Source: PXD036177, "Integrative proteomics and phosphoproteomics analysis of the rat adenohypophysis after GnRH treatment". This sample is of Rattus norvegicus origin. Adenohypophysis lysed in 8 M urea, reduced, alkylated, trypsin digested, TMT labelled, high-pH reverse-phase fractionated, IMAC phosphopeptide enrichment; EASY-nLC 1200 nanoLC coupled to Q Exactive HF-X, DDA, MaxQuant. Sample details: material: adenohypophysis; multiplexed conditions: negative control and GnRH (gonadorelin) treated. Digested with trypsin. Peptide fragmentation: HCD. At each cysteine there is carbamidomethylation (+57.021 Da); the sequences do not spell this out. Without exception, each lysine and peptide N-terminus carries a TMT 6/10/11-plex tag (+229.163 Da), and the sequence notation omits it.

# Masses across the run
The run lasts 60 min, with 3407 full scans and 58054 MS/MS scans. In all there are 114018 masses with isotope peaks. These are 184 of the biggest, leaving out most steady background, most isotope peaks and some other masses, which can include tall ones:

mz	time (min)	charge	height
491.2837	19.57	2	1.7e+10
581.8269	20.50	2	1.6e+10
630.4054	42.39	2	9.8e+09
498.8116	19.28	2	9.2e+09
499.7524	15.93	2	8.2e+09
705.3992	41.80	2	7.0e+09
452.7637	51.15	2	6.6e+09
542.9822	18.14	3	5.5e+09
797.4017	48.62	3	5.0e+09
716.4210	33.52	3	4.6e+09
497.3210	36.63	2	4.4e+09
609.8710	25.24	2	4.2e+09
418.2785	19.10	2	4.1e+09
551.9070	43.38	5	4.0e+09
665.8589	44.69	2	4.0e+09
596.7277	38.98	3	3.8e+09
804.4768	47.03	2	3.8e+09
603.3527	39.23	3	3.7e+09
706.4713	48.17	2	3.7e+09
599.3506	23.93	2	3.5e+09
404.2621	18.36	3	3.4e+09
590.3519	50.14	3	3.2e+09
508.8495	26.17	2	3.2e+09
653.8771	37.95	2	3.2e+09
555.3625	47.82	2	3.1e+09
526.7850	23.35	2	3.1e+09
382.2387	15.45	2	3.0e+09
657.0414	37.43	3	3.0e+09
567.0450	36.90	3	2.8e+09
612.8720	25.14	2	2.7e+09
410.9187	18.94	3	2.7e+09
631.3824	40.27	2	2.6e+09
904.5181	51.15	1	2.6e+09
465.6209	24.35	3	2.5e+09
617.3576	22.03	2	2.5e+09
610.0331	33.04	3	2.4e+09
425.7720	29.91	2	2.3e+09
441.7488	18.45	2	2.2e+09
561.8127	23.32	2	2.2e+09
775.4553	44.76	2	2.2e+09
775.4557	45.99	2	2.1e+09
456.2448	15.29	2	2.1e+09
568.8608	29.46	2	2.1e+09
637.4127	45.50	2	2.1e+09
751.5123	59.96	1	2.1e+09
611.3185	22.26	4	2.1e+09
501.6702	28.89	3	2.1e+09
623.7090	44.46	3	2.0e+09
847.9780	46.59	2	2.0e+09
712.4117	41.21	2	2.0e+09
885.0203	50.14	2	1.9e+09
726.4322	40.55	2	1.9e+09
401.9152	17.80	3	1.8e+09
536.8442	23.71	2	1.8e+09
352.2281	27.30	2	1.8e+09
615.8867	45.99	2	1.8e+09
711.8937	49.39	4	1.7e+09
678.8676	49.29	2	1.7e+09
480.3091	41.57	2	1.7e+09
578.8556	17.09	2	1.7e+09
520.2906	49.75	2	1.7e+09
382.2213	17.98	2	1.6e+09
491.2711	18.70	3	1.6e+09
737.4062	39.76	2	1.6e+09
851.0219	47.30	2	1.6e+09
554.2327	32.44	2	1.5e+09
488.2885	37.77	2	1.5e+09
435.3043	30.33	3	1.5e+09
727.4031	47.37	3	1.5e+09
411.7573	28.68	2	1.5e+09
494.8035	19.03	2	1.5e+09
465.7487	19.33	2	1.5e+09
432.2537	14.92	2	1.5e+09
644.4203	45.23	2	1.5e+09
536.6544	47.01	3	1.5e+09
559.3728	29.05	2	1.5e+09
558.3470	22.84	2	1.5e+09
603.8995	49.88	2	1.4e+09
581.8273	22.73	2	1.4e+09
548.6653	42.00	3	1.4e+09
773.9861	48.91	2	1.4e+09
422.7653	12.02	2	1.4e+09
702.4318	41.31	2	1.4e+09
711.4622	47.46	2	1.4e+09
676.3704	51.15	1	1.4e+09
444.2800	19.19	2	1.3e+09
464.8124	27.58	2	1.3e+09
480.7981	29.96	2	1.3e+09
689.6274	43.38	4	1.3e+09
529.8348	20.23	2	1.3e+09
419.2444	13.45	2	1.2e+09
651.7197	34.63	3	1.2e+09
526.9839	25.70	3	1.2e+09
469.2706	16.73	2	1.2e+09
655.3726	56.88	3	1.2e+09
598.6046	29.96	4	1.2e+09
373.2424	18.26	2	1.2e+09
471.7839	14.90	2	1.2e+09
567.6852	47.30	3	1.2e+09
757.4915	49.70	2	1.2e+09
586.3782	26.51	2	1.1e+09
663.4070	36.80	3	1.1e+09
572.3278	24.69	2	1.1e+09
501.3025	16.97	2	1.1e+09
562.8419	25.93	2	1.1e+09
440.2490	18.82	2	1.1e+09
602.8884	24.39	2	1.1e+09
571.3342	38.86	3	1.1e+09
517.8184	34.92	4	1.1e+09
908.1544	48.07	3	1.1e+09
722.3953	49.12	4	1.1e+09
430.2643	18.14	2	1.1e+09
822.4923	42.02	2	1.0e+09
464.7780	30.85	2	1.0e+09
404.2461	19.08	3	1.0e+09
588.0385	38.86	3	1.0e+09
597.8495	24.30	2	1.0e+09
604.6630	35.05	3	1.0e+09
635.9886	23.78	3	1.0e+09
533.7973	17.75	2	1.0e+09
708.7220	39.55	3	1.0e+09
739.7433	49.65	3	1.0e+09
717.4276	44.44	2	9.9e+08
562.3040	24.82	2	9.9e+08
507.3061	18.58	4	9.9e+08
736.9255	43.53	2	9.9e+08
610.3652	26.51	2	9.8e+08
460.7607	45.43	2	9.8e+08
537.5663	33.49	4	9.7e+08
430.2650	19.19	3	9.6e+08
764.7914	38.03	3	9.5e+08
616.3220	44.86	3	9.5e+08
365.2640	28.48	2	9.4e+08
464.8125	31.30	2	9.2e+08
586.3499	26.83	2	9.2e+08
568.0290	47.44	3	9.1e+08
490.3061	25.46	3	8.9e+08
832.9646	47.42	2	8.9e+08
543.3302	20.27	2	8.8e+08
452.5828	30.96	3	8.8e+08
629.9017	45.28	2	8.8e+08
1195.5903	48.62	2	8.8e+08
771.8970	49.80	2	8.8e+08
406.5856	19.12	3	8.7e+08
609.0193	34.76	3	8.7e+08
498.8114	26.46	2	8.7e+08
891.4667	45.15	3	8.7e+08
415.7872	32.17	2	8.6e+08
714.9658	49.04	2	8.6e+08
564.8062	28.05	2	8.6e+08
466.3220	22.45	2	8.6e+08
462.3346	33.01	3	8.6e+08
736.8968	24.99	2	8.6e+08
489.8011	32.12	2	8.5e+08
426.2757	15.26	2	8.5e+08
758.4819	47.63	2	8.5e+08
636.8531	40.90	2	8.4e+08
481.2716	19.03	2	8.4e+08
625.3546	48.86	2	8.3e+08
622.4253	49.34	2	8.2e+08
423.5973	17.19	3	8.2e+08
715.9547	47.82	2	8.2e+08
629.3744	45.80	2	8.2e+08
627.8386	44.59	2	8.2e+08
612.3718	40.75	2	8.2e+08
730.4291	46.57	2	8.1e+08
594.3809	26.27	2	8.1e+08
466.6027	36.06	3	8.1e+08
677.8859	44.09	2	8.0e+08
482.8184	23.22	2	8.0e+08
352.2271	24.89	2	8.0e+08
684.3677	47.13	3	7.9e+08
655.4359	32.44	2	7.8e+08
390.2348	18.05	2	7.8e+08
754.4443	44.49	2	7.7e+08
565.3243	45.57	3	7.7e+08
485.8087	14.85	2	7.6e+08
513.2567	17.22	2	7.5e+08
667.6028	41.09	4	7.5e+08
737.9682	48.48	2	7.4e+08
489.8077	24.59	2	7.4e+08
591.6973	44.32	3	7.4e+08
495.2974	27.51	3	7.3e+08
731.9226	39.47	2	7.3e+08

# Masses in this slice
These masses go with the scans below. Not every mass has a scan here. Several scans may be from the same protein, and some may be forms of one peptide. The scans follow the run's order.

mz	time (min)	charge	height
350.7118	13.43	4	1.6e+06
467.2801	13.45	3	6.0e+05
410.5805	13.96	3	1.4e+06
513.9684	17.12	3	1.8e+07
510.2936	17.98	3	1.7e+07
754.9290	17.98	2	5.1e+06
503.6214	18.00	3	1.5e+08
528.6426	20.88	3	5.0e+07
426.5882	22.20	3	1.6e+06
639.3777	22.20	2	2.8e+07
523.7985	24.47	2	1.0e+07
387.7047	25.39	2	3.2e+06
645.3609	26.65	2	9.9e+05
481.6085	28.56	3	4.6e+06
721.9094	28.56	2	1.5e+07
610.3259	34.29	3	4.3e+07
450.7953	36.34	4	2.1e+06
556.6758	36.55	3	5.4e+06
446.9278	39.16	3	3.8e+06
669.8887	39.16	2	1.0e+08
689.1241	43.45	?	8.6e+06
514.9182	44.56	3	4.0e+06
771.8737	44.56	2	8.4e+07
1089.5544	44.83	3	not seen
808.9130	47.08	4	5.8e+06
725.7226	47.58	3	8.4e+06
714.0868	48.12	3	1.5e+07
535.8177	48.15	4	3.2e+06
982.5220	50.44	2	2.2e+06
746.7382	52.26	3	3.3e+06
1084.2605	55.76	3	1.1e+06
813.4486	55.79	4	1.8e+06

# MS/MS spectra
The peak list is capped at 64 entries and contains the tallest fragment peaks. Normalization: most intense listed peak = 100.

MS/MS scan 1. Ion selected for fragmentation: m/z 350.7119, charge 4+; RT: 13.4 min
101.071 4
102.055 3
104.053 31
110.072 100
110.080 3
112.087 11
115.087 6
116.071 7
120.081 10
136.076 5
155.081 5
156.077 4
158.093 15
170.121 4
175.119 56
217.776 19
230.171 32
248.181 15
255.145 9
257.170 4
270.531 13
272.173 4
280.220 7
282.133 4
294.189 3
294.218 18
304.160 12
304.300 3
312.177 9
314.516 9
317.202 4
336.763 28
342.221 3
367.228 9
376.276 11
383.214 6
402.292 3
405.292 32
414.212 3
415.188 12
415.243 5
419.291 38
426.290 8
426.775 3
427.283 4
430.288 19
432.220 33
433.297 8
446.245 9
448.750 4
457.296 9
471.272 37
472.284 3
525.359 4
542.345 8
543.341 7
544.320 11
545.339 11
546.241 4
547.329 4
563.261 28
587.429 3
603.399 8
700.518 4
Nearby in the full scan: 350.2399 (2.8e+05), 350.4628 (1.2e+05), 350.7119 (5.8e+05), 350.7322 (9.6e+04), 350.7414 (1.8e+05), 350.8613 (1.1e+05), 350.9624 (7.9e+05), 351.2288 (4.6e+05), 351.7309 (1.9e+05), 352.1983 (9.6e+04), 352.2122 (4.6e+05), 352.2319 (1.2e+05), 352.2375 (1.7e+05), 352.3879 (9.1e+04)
Matched peaks:
m/z 175.119: y1 +R
m/z 304.160: y2 +E
m/z 432.220: y3 +Q
m/z 563.261: y4 +M
m/z 282.133: y4^2+
m/z 587.429: b1 +K
m/z 294.218: b1^2+
m/z 700.518: b2 +L
m/z 419.291: b3^2+ +H
m/z 158.093: y1-NH3
m/z 414.212: y3-H2O
m/z 415.188: y3-NH3
m/z 546.241: y4-NH3
m/z 101.071: imm(Q)
m/z 102.055: imm(E)
m/z 104.053: imm(M)
m/z 110.072: imm(H)
m/z 112.087: imm(R-NH3)
m/z 230.171: cleaved tag
Plausible peptides:
1. KLHMQER (prob. 0.99)

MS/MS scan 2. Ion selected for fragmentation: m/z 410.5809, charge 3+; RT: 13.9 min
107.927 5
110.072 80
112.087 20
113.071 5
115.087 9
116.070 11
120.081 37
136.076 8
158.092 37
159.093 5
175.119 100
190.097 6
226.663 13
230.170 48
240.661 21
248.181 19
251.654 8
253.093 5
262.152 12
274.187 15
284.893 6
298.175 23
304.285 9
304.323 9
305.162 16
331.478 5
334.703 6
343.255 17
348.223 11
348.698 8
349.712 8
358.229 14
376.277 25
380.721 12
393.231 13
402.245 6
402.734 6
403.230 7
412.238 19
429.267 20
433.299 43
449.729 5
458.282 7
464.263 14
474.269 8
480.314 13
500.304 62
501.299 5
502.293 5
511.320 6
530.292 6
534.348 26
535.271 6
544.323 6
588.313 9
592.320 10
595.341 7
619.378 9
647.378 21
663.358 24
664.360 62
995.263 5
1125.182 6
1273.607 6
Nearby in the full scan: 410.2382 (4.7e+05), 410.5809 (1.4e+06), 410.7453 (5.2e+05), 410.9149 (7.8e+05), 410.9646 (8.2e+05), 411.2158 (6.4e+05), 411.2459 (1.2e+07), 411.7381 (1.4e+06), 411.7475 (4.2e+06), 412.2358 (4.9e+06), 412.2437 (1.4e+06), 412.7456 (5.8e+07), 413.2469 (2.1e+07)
Matched peaks:
m/z 376.277: y1 +K
m/z 433.299: y2 +G
m/z 534.348: y3 +T
m/z 343.255: b1 +I
m/z 480.314: b2 +H
m/z 240.661: b2^2+
m/z 595.341: b3 +D
m/z 298.175: b3^2+
m/z 348.698: b4^2+ +T
m/z 110.072: imm(H)
m/z 230.170: cleaved tag
Plausible peptides:
1. IHDTTGK (prob. 0.99)

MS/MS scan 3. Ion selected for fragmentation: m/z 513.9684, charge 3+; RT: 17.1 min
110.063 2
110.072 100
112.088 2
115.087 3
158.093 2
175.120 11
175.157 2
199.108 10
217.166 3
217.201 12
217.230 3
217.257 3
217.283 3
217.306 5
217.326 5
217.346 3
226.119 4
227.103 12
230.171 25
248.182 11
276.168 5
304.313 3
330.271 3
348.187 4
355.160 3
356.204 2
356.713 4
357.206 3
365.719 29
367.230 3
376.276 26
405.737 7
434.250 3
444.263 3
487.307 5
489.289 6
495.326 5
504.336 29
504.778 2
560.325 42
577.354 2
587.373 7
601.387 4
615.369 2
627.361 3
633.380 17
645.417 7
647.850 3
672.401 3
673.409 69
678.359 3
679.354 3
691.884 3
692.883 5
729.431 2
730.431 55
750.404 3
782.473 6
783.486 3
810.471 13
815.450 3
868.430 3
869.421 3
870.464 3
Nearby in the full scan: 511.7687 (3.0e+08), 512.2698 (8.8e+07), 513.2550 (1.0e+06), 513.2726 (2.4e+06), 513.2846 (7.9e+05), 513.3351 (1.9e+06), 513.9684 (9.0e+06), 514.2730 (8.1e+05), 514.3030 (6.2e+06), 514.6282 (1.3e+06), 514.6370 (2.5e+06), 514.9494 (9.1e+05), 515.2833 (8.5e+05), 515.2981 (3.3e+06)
Matched peaks:
m/z 376.276: y1 +K
m/z 504.336: y2 +Q
m/z 633.380: y3 +E
m/z 730.431: y4 +P
m/z 365.719: y4^2+
m/z 434.250: y5^2+ +H
m/z 489.289: b3 +TSA
m/z 560.325: b4 +A
m/z 673.409: b5 +L
m/z 810.471: b6 +H
m/z 405.737: b6^2+
m/z 487.307: y2-NH3
m/z 615.369: y3-H2O
m/z 356.713: y4-H2O^2+
m/z 357.206: y4-NH3^2+
m/z 645.417: a5
m/z 782.473: a6
m/z 199.108: PE-CO internal
m/z 227.103: PE internal
m/z 355.160: PEQ internal
m/z 110.072: imm(H)
m/z 230.171: cleaved tag
Plausible peptides:
1. TSAALHPEQK (prob. 0.99)

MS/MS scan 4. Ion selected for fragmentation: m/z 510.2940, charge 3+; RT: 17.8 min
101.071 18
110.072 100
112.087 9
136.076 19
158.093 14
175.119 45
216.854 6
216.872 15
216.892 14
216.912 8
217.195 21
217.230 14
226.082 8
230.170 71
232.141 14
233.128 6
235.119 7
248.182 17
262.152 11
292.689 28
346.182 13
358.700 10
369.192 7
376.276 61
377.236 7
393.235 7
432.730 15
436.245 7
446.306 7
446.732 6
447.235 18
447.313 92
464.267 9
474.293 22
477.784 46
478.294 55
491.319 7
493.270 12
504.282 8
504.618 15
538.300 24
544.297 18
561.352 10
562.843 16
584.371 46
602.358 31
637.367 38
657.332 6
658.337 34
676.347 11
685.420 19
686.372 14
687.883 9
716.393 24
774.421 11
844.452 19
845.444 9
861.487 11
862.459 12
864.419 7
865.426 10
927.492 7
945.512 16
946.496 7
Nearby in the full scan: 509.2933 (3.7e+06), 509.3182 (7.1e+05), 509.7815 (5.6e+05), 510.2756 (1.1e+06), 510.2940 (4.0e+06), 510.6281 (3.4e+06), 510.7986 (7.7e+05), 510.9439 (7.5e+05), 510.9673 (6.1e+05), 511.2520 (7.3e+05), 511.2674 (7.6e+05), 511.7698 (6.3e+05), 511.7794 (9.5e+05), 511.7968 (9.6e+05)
Matched peaks:
m/z 376.276: y1 +K
m/z 447.313: y2 +A
m/z 584.371: y3 +H
m/z 292.689: y3^2+
m/z 685.420: y4 +T
m/z 464.267: y6^2+ +NQ
m/z 474.293: b2 +PF
m/z 602.358: b3 +Q
m/z 716.393: b4 +N
m/z 844.452: b5 +Q
m/z 945.512: b6 +T
m/z 927.492: b6-H2O
m/z 504.282: precursor-H2O^3+
m/z 504.618: precursor-NH3^3+
m/z 101.071: imm(Q)
m/z 110.072: imm(H)
m/z 230.170: cleaved tag
Plausible peptides:
1. PFQNQTHAK (prob. 0.99)

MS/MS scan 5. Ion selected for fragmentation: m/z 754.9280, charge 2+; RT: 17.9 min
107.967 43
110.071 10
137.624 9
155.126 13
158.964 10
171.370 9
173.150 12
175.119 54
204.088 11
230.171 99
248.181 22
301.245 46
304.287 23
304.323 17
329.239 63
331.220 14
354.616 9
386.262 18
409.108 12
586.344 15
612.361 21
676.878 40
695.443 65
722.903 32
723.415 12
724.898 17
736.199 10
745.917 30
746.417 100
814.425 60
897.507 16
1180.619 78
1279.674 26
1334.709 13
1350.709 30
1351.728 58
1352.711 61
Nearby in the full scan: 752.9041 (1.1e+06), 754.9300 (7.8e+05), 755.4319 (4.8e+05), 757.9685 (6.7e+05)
Matched peaks:
m/z 175.119: y1 +R
m/z 695.443: y3 +KY
m/z 897.507: y5 +SD
m/z 1180.619: y8 +GPE
m/z 329.239: b1 +V
m/z 386.262: b2 +G
m/z 612.361: b4 +PE
m/z 814.425: b6 +SD
m/z 586.344: b7^2+ +K
m/z 301.245: a1
m/z 745.917: precursor-H2O^2+
m/z 746.417: precursor-NH3^2+
m/z 230.171: cleaved tag
Plausible peptides:
1. VGPESDKYR (prob. 0.99)

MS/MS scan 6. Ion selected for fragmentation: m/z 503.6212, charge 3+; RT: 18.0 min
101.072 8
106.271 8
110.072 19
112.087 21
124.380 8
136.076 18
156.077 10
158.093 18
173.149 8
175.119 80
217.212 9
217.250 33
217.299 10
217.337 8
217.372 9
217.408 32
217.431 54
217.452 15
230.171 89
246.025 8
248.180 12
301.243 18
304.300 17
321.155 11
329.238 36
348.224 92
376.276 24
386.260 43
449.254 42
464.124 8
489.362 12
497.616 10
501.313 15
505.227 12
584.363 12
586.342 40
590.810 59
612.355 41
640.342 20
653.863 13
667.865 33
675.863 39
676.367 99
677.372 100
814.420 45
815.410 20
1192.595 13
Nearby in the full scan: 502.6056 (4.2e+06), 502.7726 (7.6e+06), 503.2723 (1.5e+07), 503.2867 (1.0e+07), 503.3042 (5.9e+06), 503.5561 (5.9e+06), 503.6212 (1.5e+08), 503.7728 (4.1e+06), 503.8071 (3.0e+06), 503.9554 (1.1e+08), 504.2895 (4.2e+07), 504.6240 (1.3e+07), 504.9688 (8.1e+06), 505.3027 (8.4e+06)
The same neutral mass as scan 5, in a different charge state and at about the same time. Recurring here: that scan's b1, b2, b4, b6, b7^2+ and y1.
Matched peaks:
m/z 175.119: y1 +R
m/z 348.224: y3^2+ +KY
m/z 449.254: y5^2+ +SD
m/z 590.810: y8^2+ +GPE
m/z 329.238: b1 +V
m/z 386.260: b2 +G
m/z 612.355: b4 +PE
m/z 814.420: b6 +SD
m/z 586.342: b7^2+ +K
m/z 667.865: b8^2+ +Y
m/z 158.093: y1-NH3
m/z 321.155: y2-NH3
m/z 301.243: a1
m/z 584.363: a4
m/z 497.616: precursor-H2O^3+
m/z 112.087: imm(R-NH3)
m/z 136.076: imm(Y)
m/z 230.171: cleaved tag
Plausible peptides:
1. VGPESDKYR (prob. 0.98)

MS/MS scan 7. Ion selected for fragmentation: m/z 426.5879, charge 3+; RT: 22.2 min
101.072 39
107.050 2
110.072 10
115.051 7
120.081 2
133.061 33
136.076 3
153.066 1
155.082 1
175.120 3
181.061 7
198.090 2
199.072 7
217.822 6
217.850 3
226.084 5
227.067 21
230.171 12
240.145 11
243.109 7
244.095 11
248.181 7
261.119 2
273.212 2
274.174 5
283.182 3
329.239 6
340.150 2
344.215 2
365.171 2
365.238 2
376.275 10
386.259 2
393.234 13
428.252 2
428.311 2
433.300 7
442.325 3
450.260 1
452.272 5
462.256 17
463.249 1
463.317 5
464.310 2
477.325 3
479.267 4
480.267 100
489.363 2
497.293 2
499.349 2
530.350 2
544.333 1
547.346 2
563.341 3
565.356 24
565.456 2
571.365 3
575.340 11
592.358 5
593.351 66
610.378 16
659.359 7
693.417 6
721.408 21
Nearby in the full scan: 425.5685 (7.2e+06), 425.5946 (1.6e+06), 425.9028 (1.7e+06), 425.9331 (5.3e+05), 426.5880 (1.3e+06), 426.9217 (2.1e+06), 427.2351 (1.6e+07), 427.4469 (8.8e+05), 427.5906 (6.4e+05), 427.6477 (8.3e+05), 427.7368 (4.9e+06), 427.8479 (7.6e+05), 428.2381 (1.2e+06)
Matched peaks:
m/z 376.275: y1 +K
m/z 477.325: y2 +T
m/z 344.215: b1 +N
m/z 544.333: b3 +LS
m/z 659.359: b4 +D
m/z 530.350: y3-H2O
m/z 230.171: cleaved tag
Plausible peptides:
1. NLSDAATK (prob. 0.90)

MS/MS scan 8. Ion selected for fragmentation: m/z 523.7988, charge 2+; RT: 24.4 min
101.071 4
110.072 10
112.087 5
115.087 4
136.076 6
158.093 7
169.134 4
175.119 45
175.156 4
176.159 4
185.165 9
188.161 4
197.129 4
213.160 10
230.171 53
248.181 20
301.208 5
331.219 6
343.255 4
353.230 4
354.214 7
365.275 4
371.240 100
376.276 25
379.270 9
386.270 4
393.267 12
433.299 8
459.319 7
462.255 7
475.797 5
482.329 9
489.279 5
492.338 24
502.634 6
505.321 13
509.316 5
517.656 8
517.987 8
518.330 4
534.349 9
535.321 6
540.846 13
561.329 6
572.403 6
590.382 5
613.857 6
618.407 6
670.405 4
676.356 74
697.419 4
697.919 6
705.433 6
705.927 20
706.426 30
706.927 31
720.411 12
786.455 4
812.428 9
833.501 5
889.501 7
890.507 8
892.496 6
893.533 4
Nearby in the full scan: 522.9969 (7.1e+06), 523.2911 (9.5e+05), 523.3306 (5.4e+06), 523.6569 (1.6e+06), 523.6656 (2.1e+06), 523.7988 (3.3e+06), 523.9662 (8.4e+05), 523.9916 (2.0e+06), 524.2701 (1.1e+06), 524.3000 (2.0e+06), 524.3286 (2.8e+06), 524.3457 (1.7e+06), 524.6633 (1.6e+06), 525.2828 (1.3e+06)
Matched peaks:
m/z 175.119: y1 +R
m/z 371.240: y3 +PV
m/z 331.219: b1 +T
m/z 462.255: b2 +M
m/z 561.329: b3 +V
m/z 676.356: b4 +D
m/z 158.093: y1-NH3
m/z 353.230: y3-H2O
m/z 354.214: y3-NH3
m/z 112.087: imm(R-NH3)
m/z 230.171: cleaved tag
Plausible peptides:
1. TMVDPVR (prob. 0.80)

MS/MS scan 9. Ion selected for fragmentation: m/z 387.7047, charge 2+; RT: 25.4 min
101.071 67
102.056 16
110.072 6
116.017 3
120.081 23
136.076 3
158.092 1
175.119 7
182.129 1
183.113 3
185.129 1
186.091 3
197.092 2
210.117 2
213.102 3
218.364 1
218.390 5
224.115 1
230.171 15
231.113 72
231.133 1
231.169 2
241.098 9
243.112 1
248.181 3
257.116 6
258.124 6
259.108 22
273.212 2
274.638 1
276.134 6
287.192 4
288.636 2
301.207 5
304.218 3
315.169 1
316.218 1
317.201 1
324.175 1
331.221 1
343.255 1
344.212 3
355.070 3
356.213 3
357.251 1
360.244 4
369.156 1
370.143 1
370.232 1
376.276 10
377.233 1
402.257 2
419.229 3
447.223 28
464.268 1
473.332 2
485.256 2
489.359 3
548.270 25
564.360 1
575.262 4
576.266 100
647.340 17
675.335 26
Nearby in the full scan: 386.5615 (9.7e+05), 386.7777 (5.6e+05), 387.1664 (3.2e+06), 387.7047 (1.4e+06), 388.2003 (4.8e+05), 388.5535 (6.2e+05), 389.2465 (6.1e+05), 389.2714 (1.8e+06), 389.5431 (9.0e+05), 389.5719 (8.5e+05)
Matched peaks: no ion series assigned
Plausible peptides: no reliable match

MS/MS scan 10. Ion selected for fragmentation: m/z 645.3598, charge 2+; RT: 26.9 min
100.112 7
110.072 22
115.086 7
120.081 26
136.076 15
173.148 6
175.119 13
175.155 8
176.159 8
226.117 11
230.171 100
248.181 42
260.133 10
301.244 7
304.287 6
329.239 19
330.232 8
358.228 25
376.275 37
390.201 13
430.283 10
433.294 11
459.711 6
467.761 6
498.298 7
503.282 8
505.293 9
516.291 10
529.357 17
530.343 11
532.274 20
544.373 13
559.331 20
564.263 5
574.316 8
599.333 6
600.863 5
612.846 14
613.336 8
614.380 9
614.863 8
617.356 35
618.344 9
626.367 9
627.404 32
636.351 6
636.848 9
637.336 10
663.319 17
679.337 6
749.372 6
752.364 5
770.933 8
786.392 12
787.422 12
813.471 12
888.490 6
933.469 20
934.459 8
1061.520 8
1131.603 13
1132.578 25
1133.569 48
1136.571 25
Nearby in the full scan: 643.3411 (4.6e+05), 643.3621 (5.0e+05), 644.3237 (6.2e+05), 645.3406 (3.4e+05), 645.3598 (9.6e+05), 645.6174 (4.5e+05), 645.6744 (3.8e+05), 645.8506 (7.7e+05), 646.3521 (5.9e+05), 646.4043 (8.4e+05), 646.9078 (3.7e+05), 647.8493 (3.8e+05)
Matched peaks:
m/z 376.275: y1 +K
m/z 433.294: y2 +G
m/z 530.343: y3 +P
m/z 627.404: y4 +P
m/z 787.422: y5 +C
m/z 390.201: b1 +C
m/z 503.282: b2 +I
m/z 663.319: b3 +C
m/z 636.351: precursor-H2O^2+
m/z 636.848: precursor-NH3^2+
m/z 230.171: cleaved tag
Plausible peptides:
1. CICPPGK (prob. 0.50)
2. CLCPPGK (prob. 0.50)
Mass alone cannot separate the I and L versions.

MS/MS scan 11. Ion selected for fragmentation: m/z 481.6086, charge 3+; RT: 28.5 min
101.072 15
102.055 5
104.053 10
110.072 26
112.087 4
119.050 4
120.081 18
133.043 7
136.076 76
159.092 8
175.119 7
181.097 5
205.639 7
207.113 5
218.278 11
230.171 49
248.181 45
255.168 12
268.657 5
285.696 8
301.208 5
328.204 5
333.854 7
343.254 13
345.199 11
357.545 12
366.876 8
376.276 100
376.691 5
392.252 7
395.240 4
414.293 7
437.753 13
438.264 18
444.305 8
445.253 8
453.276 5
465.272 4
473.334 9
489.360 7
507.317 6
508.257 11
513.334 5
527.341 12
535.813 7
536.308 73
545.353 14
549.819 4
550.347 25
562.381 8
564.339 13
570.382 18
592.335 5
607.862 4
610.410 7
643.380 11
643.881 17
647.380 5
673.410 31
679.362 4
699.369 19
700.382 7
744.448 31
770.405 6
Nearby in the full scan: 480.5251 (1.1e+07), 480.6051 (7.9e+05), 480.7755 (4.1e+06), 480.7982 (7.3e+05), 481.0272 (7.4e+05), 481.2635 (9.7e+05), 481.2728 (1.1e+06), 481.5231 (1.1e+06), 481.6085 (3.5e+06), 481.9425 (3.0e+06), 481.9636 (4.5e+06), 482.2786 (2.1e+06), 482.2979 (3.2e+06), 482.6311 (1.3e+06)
Matched peaks:
m/z 376.276: y1 +K
m/z 536.308: y2 +C
m/z 268.657: y2^2+
m/z 699.369: y3 +Y
m/z 770.405: y4 +A
m/z 343.254: b1 +L
m/z 444.305: b2 +T
m/z 545.353: b3 +T
m/z 673.410: b4 +Q
m/z 744.448: b5 +A
m/z 527.341: b3-H2O
m/z 101.072: imm(Q)
m/z 133.043: imm(C(cam))
m/z 136.076: imm(Y)
m/z 230.171: cleaved tag
Plausible peptides:
1. LTTQAYCK (prob. 0.99)

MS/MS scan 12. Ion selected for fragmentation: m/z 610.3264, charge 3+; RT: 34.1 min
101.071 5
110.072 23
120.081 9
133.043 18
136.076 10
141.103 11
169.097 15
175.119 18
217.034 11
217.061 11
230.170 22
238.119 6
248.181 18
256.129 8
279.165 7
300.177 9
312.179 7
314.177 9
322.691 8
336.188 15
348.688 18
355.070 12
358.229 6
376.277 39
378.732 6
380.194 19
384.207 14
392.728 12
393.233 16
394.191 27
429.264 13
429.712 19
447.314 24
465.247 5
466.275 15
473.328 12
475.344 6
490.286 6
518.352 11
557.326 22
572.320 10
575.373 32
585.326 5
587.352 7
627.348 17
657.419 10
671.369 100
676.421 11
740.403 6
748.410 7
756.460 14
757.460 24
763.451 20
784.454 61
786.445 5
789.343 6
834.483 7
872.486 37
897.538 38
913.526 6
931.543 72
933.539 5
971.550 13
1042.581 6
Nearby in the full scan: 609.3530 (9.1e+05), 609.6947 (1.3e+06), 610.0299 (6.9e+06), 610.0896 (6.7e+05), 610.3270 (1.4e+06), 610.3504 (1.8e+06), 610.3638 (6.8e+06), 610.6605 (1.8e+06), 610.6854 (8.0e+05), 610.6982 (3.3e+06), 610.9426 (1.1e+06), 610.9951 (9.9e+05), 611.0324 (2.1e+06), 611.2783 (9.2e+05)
Matched peaks:
m/z 175.119: y1 +R
m/z 587.352: y5
m/z 757.460: y7 +GL
m/z 872.486: y8 +N(deam)
m/z 971.550: y9 +V
m/z 1042.581: y10 +A
m/z 393.233: b1 +Y
m/z 490.286: b2 +P
m/z 627.348: b3 +H
m/z 314.177: b3^2+
m/z 394.191: b4^2+ +C
m/z 429.712: b5^2+ +A
m/z 110.072: imm(H)
m/z 133.043: imm(C(cam))
m/z 136.076: imm(Y)
m/z 230.170: cleaved tag
Plausible peptides:
1. YPHCAVN(deam)GLLVAER (prob. 0.99)

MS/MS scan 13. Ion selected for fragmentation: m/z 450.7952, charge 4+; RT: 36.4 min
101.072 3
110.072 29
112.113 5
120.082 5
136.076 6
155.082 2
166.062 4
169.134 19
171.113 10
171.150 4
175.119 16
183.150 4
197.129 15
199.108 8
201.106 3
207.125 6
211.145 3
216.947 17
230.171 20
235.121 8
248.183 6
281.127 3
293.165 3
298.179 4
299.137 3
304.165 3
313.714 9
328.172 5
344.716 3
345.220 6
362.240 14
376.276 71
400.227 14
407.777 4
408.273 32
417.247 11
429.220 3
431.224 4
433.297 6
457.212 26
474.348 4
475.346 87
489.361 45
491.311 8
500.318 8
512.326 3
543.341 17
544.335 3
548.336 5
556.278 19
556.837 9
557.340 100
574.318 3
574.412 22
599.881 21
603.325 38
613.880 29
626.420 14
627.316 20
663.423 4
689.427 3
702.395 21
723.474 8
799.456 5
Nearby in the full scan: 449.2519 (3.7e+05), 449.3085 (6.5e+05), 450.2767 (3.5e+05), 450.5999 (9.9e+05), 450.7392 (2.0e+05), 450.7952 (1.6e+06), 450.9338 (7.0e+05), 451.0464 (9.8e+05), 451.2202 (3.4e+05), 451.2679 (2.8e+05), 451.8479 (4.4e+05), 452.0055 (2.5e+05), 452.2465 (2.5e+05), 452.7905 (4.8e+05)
Matched peaks:
m/z 376.276: y1 +K
m/z 475.346: y2 +V
m/z 574.412: y3 +V
m/z 408.273: b3^2+ +DLK
m/z 500.318: b5^2+ +PS
m/z 557.340: b6^2+ +N
m/z 613.880: b7^2+ +I
m/z 663.423: b8^2+ +V
m/z 491.311: b5-H2O^2+
m/z 548.336: b6-H2O^2+
m/z 281.127: PSN-H2O internal
m/z 299.137: PSN internal
m/z 230.171: cleaved tag
Plausible peptides:
1. DLKPSNIVVK (prob. 0.99)

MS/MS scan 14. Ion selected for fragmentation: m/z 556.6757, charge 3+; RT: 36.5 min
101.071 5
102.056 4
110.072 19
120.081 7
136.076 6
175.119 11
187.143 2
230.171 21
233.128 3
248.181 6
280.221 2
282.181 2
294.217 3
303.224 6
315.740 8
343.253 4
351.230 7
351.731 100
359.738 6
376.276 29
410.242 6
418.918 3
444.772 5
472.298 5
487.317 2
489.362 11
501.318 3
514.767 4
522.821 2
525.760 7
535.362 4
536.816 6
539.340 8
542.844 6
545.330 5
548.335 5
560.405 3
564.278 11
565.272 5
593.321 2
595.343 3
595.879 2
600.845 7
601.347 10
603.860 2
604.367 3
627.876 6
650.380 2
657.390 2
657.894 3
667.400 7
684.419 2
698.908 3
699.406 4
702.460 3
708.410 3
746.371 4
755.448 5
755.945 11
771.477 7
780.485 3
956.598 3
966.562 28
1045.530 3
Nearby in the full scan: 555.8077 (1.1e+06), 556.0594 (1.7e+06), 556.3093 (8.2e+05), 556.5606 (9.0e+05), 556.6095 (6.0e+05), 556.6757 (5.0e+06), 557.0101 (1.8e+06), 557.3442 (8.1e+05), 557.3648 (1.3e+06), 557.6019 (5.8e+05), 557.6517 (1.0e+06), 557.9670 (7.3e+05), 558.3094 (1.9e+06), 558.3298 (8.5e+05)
Matched peaks:
m/z 376.276: y1 +K
m/z 539.340: y2 +Y
m/z 667.400: y3 +Q
m/z 780.485: y4 +I
m/z 966.562: y5 +W
m/z 294.217: b1^2+ +K
m/z 702.460: b2 +N(deam)
m/z 351.731: b2^2+
m/z 444.772: b3^2+ +W
m/z 501.318: b4^2+ +I
m/z 101.071: imm(Q)
m/z 136.076: imm(Y)
m/z 230.171: cleaved tag
Plausible peptides:
1. KN(deam)WIQYK (prob. 0.99)

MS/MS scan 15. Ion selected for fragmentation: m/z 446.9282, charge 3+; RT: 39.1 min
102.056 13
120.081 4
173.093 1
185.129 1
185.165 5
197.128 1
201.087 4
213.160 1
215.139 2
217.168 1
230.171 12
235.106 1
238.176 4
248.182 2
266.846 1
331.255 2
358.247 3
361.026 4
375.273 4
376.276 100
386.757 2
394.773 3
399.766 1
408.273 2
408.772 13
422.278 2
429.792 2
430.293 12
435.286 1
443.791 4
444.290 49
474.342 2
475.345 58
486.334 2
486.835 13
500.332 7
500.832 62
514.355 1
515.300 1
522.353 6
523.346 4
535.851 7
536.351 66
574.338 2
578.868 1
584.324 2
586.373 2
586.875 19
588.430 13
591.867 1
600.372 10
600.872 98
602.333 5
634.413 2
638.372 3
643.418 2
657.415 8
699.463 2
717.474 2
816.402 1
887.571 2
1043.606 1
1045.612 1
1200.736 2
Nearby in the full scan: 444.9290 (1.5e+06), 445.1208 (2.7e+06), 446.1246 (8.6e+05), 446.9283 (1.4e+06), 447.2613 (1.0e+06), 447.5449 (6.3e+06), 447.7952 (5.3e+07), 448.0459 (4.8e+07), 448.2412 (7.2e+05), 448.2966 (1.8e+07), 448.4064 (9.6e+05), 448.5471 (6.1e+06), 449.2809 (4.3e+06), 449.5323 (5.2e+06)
Matched peaks:
m/z 376.276: y1 +K
m/z 523.346: y2 +F
m/z 638.372: y3 +D
m/z 515.300: b3 +LDG
m/z 602.333: b4 +S
m/z 584.324: b4-H2O
m/z 430.293: a2
m/z 574.338: a4
m/z 120.081: imm(F)
m/z 230.171: cleaved tag
Plausible peptides:
1. LDGSVDFK (prob. 0.98)

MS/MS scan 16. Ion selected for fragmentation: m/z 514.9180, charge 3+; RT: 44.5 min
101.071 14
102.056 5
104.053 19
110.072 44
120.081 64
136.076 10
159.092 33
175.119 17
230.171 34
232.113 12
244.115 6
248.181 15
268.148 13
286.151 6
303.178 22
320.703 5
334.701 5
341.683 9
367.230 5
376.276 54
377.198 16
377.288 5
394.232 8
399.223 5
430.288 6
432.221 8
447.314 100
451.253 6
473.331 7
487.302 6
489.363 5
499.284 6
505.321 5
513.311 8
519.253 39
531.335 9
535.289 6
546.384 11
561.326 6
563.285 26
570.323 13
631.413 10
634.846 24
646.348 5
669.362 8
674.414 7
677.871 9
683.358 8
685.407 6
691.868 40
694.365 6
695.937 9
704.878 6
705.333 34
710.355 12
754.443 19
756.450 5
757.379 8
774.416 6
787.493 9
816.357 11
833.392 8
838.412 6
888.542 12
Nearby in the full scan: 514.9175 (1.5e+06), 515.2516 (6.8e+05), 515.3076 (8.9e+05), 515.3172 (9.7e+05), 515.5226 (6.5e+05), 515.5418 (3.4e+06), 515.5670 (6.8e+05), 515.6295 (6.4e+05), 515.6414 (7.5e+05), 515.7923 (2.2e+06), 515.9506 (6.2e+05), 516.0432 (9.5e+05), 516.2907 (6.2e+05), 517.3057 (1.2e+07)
Matched peaks:
m/z 175.119: y1 +R
m/z 303.178: y2 +Q
m/z 432.221: y3 +E
m/z 519.253: y4 +S
m/z 705.333: y5 +W
m/z 833.392: y6 +Q
m/z 563.285: b2 +M(ox)W
m/z 710.355: b3 +F
m/z 838.412: b4 +Q
m/z 286.151: y2-NH3
m/z 816.357: y6-NH3
m/z 499.284: b2-CH4SO
m/z 774.416: b4-CH4SO
m/z 535.289: a2
m/z 101.071: imm(Q)
m/z 102.056: imm(E)
m/z 104.053: imm(M)
m/z 120.081: imm(F)
m/z 159.092: imm(W)
m/z 230.171: cleaved tag
Plausible peptides:
1. M(ox)WFQWSEQR (prob. 0.99)

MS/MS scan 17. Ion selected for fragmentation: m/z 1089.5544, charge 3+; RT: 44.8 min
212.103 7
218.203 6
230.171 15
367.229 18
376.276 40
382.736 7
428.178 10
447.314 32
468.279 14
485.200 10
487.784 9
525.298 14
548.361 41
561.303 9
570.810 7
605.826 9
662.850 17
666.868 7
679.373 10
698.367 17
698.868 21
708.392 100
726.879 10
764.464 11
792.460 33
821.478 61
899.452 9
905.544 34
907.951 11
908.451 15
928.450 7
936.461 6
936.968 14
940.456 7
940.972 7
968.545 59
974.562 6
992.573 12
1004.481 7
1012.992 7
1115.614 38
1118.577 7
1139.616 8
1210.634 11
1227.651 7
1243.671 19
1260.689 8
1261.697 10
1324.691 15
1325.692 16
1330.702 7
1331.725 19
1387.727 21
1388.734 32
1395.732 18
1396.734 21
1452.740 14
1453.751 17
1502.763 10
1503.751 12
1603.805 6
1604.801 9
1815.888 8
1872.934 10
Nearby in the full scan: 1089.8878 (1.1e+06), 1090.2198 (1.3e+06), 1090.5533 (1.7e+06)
Matched peaks:
m/z 376.276: y1 +K
m/z 447.314: y2 +A
m/z 548.361: y3 +T
m/z 708.392: y4 +C
m/z 821.478: y5 +I
m/z 968.545: y6 +F
m/z 1115.614: y7 +F
m/z 1243.671: y8 +Q
m/z 1330.702: y9 +S
m/z 1387.727: y10 +G
m/z 1502.763: y11 +N(deam)
m/z 1603.805: y12 +T
m/z 907.951: y14^2+ +PN
m/z 936.461: y15^2+ +G
m/z 367.229: b1 +H
m/z 468.279: b2 +T
m/z 525.298: b3 +G
m/z 679.373: b5 +PG
m/z 792.460: b6 +I
m/z 905.544: b7 +L
m/z 992.573: b8 +S
m/z 1139.616: b9 +M(ox)
m/z 605.826: b10^2+ +A
m/z 1324.691: b11 +N
m/z 662.850: b11^2+
m/z 1395.732: b12 +A
m/z 698.367: b12^2+
m/z 1452.740: b13 +G
m/z 726.879: b13^2+
m/z 940.456: b17^2+
m/z 974.562: b8-H2O
m/z 487.784: b8-H2O^2+
m/z 561.303: b9-H2O^2+
m/z 1260.689: b11-CH4SO
m/z 1331.725: b12-CH4SO
m/z 1872.934: b18-CH4SO
m/z 764.464: a6
m/z 212.103: PN internal
m/z 428.178: PNTN(deam) internal
m/z 485.200: PNTN(deam)G internal
m/z 230.171: cleaved tag
m/z 698.868: b12^2+ M+1
m/z 908.451: y14^2+ M+1
m/z 936.968: y15^2+ M+1
m/z 1261.697: b11-CH4SO M+1
m/z 1325.692: b11 M+1
m/z 1388.734: y10 M+1
m/z 1396.734: b12 M+1
m/z 1453.751: b13 M+1
m/z 1604.801: y12 M+1
Plausible peptides:
1. HTGPGILSM(ox)ANAGPNTN(deam)GSQFFICTAK (prob. 0.99)

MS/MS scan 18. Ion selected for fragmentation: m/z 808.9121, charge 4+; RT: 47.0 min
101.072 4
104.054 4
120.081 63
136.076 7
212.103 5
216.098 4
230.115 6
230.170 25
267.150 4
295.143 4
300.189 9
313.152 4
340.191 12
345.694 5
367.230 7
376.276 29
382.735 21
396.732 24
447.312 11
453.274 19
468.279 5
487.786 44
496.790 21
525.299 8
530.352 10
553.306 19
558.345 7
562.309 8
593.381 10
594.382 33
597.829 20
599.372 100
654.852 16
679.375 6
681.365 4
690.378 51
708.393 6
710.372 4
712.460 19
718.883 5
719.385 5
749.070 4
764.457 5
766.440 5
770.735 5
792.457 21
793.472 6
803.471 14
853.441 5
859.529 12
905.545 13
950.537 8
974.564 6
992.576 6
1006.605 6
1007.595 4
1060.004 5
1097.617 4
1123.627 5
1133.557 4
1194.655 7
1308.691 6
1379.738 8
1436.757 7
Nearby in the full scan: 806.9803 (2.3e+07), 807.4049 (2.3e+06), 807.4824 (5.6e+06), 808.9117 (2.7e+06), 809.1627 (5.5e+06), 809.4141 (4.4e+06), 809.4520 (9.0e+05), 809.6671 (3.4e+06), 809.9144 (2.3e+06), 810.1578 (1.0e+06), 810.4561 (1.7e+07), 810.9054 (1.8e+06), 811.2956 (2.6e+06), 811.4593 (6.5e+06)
Matched peaks:
m/z 376.276: y1 +K
m/z 447.312: y2 +A
m/z 708.393: y4 +CT
m/z 367.230: b1 +H
m/z 468.279: b2 +T
m/z 525.299: b3 +G
m/z 679.375: b5 +PG
m/z 340.191: b5^2+
m/z 792.457: b6 +I
m/z 396.732: b6^2+
m/z 905.545: b7 +L
m/z 453.274: b7^2+
m/z 992.576: b8 +S
m/z 496.790: b8^2+
m/z 1123.627: b9 +M
m/z 562.309: b9^2+
m/z 1194.655: b10 +A
m/z 597.829: b10^2+
m/z 1308.691: b11 +N
m/z 654.852: b11^2+
m/z 1379.738: b12 +A
m/z 690.378: b12^2+
m/z 1436.757: b13 +G
m/z 718.883: b13^2+
m/z 530.352: y3-H2O
m/z 345.694: y4-H2O^2+
m/z 803.471: y5-H2O
m/z 950.537: y6-H2O
m/z 1097.617: y7-H2O
m/z 974.564: b8-H2O
m/z 487.786: b8-H2O^2+
m/z 553.306: b9-H2O^2+
m/z 681.365: b12-H2O^2+
m/z 710.372: b13-NH3^2+
m/z 212.103: GPG internal
m/z 216.098: TN internal
m/z 267.150: FF-CO internal
m/z 295.143: FF internal
m/z 313.152: TGPG internal
m/z 101.072: imm(Q)
m/z 104.054: imm(M)
m/z 120.081: imm(F)
m/z 230.170: cleaved tag
m/z 719.385: b13^2+ M+1
Plausible peptides:
1. HTGPGILSMANAGPN(-nh3)TNGSQFFICTAK (prob. 0.25)
2. HTGPGILSMANAGPNTN(-nh3)GSQFFICTAK (prob. 0.25)
3. HTGPGILSMANAGPNTNGSQ(-nh3)FFICTAK (prob. 0.15)
Same sequence; the site is what is uncertain.

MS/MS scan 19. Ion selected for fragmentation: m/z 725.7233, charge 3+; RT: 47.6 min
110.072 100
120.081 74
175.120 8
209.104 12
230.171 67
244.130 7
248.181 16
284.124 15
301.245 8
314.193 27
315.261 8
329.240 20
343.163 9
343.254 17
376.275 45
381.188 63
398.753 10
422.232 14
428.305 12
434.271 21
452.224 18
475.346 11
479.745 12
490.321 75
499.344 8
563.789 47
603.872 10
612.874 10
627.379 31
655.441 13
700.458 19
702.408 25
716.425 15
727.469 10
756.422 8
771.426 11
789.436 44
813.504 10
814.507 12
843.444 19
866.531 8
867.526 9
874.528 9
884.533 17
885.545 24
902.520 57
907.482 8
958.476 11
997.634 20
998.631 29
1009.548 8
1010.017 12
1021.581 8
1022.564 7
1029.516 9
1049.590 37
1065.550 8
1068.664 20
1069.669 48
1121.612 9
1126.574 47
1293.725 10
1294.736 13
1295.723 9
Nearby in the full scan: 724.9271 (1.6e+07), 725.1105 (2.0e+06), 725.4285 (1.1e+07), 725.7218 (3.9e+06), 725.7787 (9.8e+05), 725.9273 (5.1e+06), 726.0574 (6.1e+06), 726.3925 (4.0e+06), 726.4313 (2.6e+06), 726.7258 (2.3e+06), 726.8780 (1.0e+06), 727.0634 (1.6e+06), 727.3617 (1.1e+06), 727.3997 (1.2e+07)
Matched peaks:
m/z 376.275: y1 +K
m/z 627.379: y3 +HN
m/z 314.193: y3^2+
m/z 756.422: y4 +E
m/z 843.444: y5 +S
m/z 422.232: y5^2+
m/z 958.476: y6 +D
m/z 479.745: y6^2+
m/z 1029.516: y7 +A
m/z 1126.574: y8 +P
m/z 563.789: y8^2+
m/z 343.254: b1 +L
m/z 490.321: b2 +F
m/z 702.408: b4 +PD
m/z 789.436: b5 +S
m/z 902.520: b6 +L
m/z 1049.590: b7 +F
m/z 771.426: b5-H2O
m/z 315.261: a1
m/z 874.528: a6
m/z 284.124: PAD internal
m/z 110.072: imm(H)
m/z 120.081: imm(F)
m/z 230.171: cleaved tag
Plausible peptides:
1. LFPDSLFPADSEHNK (prob. 0.99)

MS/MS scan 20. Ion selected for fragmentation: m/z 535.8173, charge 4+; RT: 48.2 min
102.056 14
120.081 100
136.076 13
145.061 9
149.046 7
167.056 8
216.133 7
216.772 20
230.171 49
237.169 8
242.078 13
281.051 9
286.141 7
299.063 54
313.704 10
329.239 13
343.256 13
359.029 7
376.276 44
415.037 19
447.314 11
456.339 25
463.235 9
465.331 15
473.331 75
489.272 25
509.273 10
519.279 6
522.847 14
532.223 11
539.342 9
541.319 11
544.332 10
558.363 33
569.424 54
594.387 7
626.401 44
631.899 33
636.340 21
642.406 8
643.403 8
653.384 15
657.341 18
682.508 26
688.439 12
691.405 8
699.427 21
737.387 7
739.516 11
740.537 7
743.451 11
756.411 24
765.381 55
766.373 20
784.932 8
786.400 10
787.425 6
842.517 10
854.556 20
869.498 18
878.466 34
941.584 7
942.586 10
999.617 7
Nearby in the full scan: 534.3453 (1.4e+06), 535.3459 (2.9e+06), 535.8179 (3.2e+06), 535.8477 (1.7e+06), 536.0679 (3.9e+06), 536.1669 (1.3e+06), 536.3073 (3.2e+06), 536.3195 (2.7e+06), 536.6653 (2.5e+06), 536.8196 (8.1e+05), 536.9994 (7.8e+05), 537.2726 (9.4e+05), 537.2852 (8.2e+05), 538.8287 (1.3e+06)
Matched peaks:
m/z 376.276: y1 +K
m/z 473.331: y2 +P
m/z 237.169: y2^2+
m/z 465.331: y4^2+ +KV
m/z 522.847: y5^2+ +D
m/z 558.363: y6^2+ +A
m/z 631.899: y7^2+ +F
m/z 688.439: y8^2+ +L
m/z 329.239: b1 +V
m/z 489.272: b2 +C
m/z 636.340: b3 +F
m/z 765.381: b4 +E
m/z 878.466: b5 +L
m/z 784.932: b9^2+
m/z 737.387: a4
m/z 544.332: ADK internal
m/z 643.403: ADKV internal
m/z 102.056: imm(E)
m/z 120.081: imm(F)
m/z 230.171: cleaved tag
Plausible peptides:
1. VCFELFADKVPK (prob. 0.99)

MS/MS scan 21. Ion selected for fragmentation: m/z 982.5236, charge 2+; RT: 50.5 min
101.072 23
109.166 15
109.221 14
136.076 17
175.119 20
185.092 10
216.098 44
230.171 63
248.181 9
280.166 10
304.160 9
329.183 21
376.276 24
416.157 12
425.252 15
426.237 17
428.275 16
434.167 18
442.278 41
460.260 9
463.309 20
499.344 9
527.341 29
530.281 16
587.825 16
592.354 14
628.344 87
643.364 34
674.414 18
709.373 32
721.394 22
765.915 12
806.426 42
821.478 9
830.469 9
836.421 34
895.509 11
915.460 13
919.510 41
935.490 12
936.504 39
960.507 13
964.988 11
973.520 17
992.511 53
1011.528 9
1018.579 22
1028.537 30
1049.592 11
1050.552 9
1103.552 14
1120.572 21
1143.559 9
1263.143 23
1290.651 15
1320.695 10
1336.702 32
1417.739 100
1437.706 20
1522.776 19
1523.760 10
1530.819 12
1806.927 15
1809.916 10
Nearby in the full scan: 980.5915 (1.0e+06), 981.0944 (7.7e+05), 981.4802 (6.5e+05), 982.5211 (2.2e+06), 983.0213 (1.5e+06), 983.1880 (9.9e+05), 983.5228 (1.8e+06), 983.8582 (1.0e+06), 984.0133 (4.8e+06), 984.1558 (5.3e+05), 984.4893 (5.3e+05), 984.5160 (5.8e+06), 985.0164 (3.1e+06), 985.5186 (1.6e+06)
Matched peaks:
m/z 175.119: y1 +R
m/z 442.278: y4 +PLG
m/z 628.344: y6 +GE
m/z 915.460: y9 +TAD
m/z 1028.537: y10 +I
m/z 1143.559: y11 +D
m/z 1290.651: y12 +F
m/z 1437.706: y13 +F
m/z 428.275: b2 +PT
m/z 527.341: b3 +V
m/z 674.414: b4 +F
m/z 821.478: b5 +F
m/z 936.504: b6 +D
m/z 1049.592: b7 +I
m/z 1336.702: b10 +TAD
m/z 1522.776: b12 +GE
m/z 425.252: y4-NH3
m/z 499.344: a3
m/z 973.520: precursor-H2O^2+
m/z 230.171: cleaved tag
Plausible peptides:
1. PTVFFDITADGEPLGR (prob. 0.99)

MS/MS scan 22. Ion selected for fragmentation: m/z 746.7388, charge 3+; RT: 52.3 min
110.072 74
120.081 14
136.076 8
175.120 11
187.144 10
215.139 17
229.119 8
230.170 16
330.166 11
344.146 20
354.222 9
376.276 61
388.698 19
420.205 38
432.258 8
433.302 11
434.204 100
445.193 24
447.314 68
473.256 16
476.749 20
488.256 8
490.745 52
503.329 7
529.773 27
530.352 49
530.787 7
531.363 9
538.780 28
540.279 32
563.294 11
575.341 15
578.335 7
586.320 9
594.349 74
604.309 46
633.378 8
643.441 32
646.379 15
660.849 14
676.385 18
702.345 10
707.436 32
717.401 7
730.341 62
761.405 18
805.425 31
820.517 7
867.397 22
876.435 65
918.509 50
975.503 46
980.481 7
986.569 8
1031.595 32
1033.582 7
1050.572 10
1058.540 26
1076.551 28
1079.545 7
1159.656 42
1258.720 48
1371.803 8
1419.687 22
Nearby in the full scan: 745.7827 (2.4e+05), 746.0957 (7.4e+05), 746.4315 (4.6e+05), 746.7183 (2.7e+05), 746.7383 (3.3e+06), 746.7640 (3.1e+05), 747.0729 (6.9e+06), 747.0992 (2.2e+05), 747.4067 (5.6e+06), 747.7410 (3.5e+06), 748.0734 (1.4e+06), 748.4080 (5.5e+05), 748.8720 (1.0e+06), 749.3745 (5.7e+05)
Matched peaks:
m/z 175.120: y1 +R
m/z 432.258: y4 +SAV
m/z 563.294: y5 +M
m/z 676.385: y6 +I
m/z 805.425: y7 +E
m/z 918.509: y8 +L
m/z 1031.595: y9 +I
m/z 1159.656: y10 +Q
m/z 1258.720: y11 +V
m/z 1371.803: y12 +I
m/z 473.256: b2 +NE
m/z 730.341: b4 +PC
m/z 867.397: b5 +H
m/z 434.204: b5^2+
m/z 980.481: b6 +I
m/z 490.745: b6^2+
m/z 1079.545: b7 +V
m/z 540.279: b7^2+
m/z 604.309: b8^2+ +Q
m/z 660.849: b9^2+ +I
m/z 717.401: b10^2+ +L
m/z 702.345: a4
m/z 110.072: imm(H)
m/z 230.170: cleaved tag
Plausible peptides:
1. NEPCHIVQILEIMSAVR (prob. 0.99)

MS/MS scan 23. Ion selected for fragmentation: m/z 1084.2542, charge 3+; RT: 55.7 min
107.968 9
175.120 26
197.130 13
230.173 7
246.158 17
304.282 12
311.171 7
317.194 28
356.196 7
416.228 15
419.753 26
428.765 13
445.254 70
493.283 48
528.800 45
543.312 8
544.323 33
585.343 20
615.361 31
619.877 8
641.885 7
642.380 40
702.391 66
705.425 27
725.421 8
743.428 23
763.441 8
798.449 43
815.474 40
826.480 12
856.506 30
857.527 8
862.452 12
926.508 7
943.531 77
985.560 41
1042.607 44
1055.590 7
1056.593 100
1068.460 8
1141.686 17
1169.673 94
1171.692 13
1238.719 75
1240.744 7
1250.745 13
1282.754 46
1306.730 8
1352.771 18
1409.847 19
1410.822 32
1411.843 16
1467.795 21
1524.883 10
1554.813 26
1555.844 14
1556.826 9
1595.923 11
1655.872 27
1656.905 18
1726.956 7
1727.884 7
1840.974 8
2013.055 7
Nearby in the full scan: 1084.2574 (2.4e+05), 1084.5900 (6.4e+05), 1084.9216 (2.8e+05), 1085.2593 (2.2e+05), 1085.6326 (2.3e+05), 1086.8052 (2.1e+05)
Matched peaks:
m/z 175.120: y1 +R
m/z 246.158: y2 +A
m/z 317.194: y3 +A
m/z 445.254: y4 +Q
m/z 544.323: y5 +V
m/z 615.361: y6 +A
m/z 702.391: y7 +S
m/z 815.474: y8 +L
m/z 943.531: y9 +Q
m/z 1042.607: y10 +V
m/z 1141.686: y11 +V
m/z 1238.719: y12 +P
m/z 1352.771: y13 +N
m/z 1467.795: y14 +D
m/z 1554.813: y15 +S
m/z 1655.872: y16 +T
m/z 1840.974: y18 +NA
m/z 543.312: b3 +AQN
m/z 642.380: b4 +V
m/z 743.428: b5 +T
m/z 856.506: b6 +L
m/z 985.560: b7 +E
m/z 1056.593: b8 +A
m/z 1169.673: b9 +I
m/z 1282.754: b10 +L
m/z 1410.822: b11 +Q
m/z 1524.883: b12 +N
m/z 1595.923: b13 +A
m/z 2013.055: b17
m/z 798.449: y8-NH3
m/z 926.508: y9-NH3
m/z 725.421: b5-H2O
m/z 197.130: PV internal
m/z 311.171: NPV internal
m/z 356.196: LQN internal
m/z 230.173: cleaved tag
Plausible peptides:
1. AQNVTLEAILQNATSDNPVVQLSAVQAAR (prob. 0.90)

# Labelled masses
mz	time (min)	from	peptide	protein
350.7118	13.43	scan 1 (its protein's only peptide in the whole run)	KLHMQER	Phrf1 (rests on one peptide)
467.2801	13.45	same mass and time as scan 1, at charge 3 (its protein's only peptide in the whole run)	KLHMQER	Phrf1 (rests on one peptide)
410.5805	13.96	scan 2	IHDTTGK	Fgg
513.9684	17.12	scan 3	TSAALHPEQK	Ascc2
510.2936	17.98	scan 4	PFQNQTHAK	Mapk10 (or a close relative)
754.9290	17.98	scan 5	VGPESDKYR	Fgg
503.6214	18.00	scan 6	VGPESDKYR	Fgg
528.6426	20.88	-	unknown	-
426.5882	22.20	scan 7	NLSDAATK	Ctnnb1
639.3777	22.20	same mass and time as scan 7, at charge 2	NLSDAATK	Ctnnb1
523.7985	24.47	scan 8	TMVDPVR (uncertain)	Surf4, if the peptide is right
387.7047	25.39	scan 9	unknown	-
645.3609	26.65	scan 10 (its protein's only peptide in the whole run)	CICPPGK (I or L uncertain)	Megf6 (rests on one peptide)
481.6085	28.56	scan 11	LTTQAYCK	Emc8
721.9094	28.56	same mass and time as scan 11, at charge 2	LTTQAYCK	Emc8
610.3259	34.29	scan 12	YPHCAVN(deam)GLLVAER	Emc8
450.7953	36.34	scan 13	DLKPSNIVVK	Mapk10 (or a close relative)
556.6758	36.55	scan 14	KN(deam)WIQYK	Fgg
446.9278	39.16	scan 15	LDGSVDFK	Fgg
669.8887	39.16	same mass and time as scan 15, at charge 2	LDGSVDFK	Fgg
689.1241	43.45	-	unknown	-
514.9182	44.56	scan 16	M(ox)WFQWSEQR	Surf4
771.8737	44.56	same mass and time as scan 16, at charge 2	M(ox)WFQWSEQR	Surf4
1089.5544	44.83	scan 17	HTGPGILSM(ox)ANAGPNTN(deam)GSQFFICTAK	Ppia
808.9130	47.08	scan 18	HTGPGILSMANAGPN(-nh3)TNGSQFFICTAK (only a guess)	Ppia, if the peptide is right
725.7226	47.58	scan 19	LFPDSLFPADSEHNK	Mapk10
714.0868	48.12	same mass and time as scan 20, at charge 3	VCFELFADKVPK	Ppia
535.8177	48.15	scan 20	VCFELFADKVPK	Ppia
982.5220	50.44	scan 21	PTVFFDITADGEPLGR	Ppia
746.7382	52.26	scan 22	NEPCHIVQILEIMSAVR	Tatdn1
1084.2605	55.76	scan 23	AQNVTLEAILQNATSDNPVVQLSAVQAAR	Kpna3
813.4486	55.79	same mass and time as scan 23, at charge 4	AQNVTLEAILQNATSDNPVVQLSAVQAAR	Kpna3

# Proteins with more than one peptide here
- Scans 2, 5, 6, 14 and 15: 4 peptides of Fibrinogen gamma chain (Fgg, P02680). These scans cover residues 171-177, 224-238 and 293-301 of its 445 residues.
- Scans 4, 13 and 19: 3 peptides of Mitogen-activated protein kinase 10 (Mapk10, P49187). These scans cover residues 98-106, 189-198 and 312-326 of its 464 residues. 2 of the peptides could also come from a close relative.
- Scans 11 and 12: 2 peptides of ER membrane protein complex subunit 8 (Emc8, Q5FVL2). These scans cover residues 6-13 and 21-34 of its 207 residues.
- Scans 17, 20 and 21: 3 peptides of Peptidyl-prolyl cis-trans isomerase A (Ppia, P10111). These scans cover residues 4-31 and 92-118 of its 164 residues. Scan 18 may belong here too.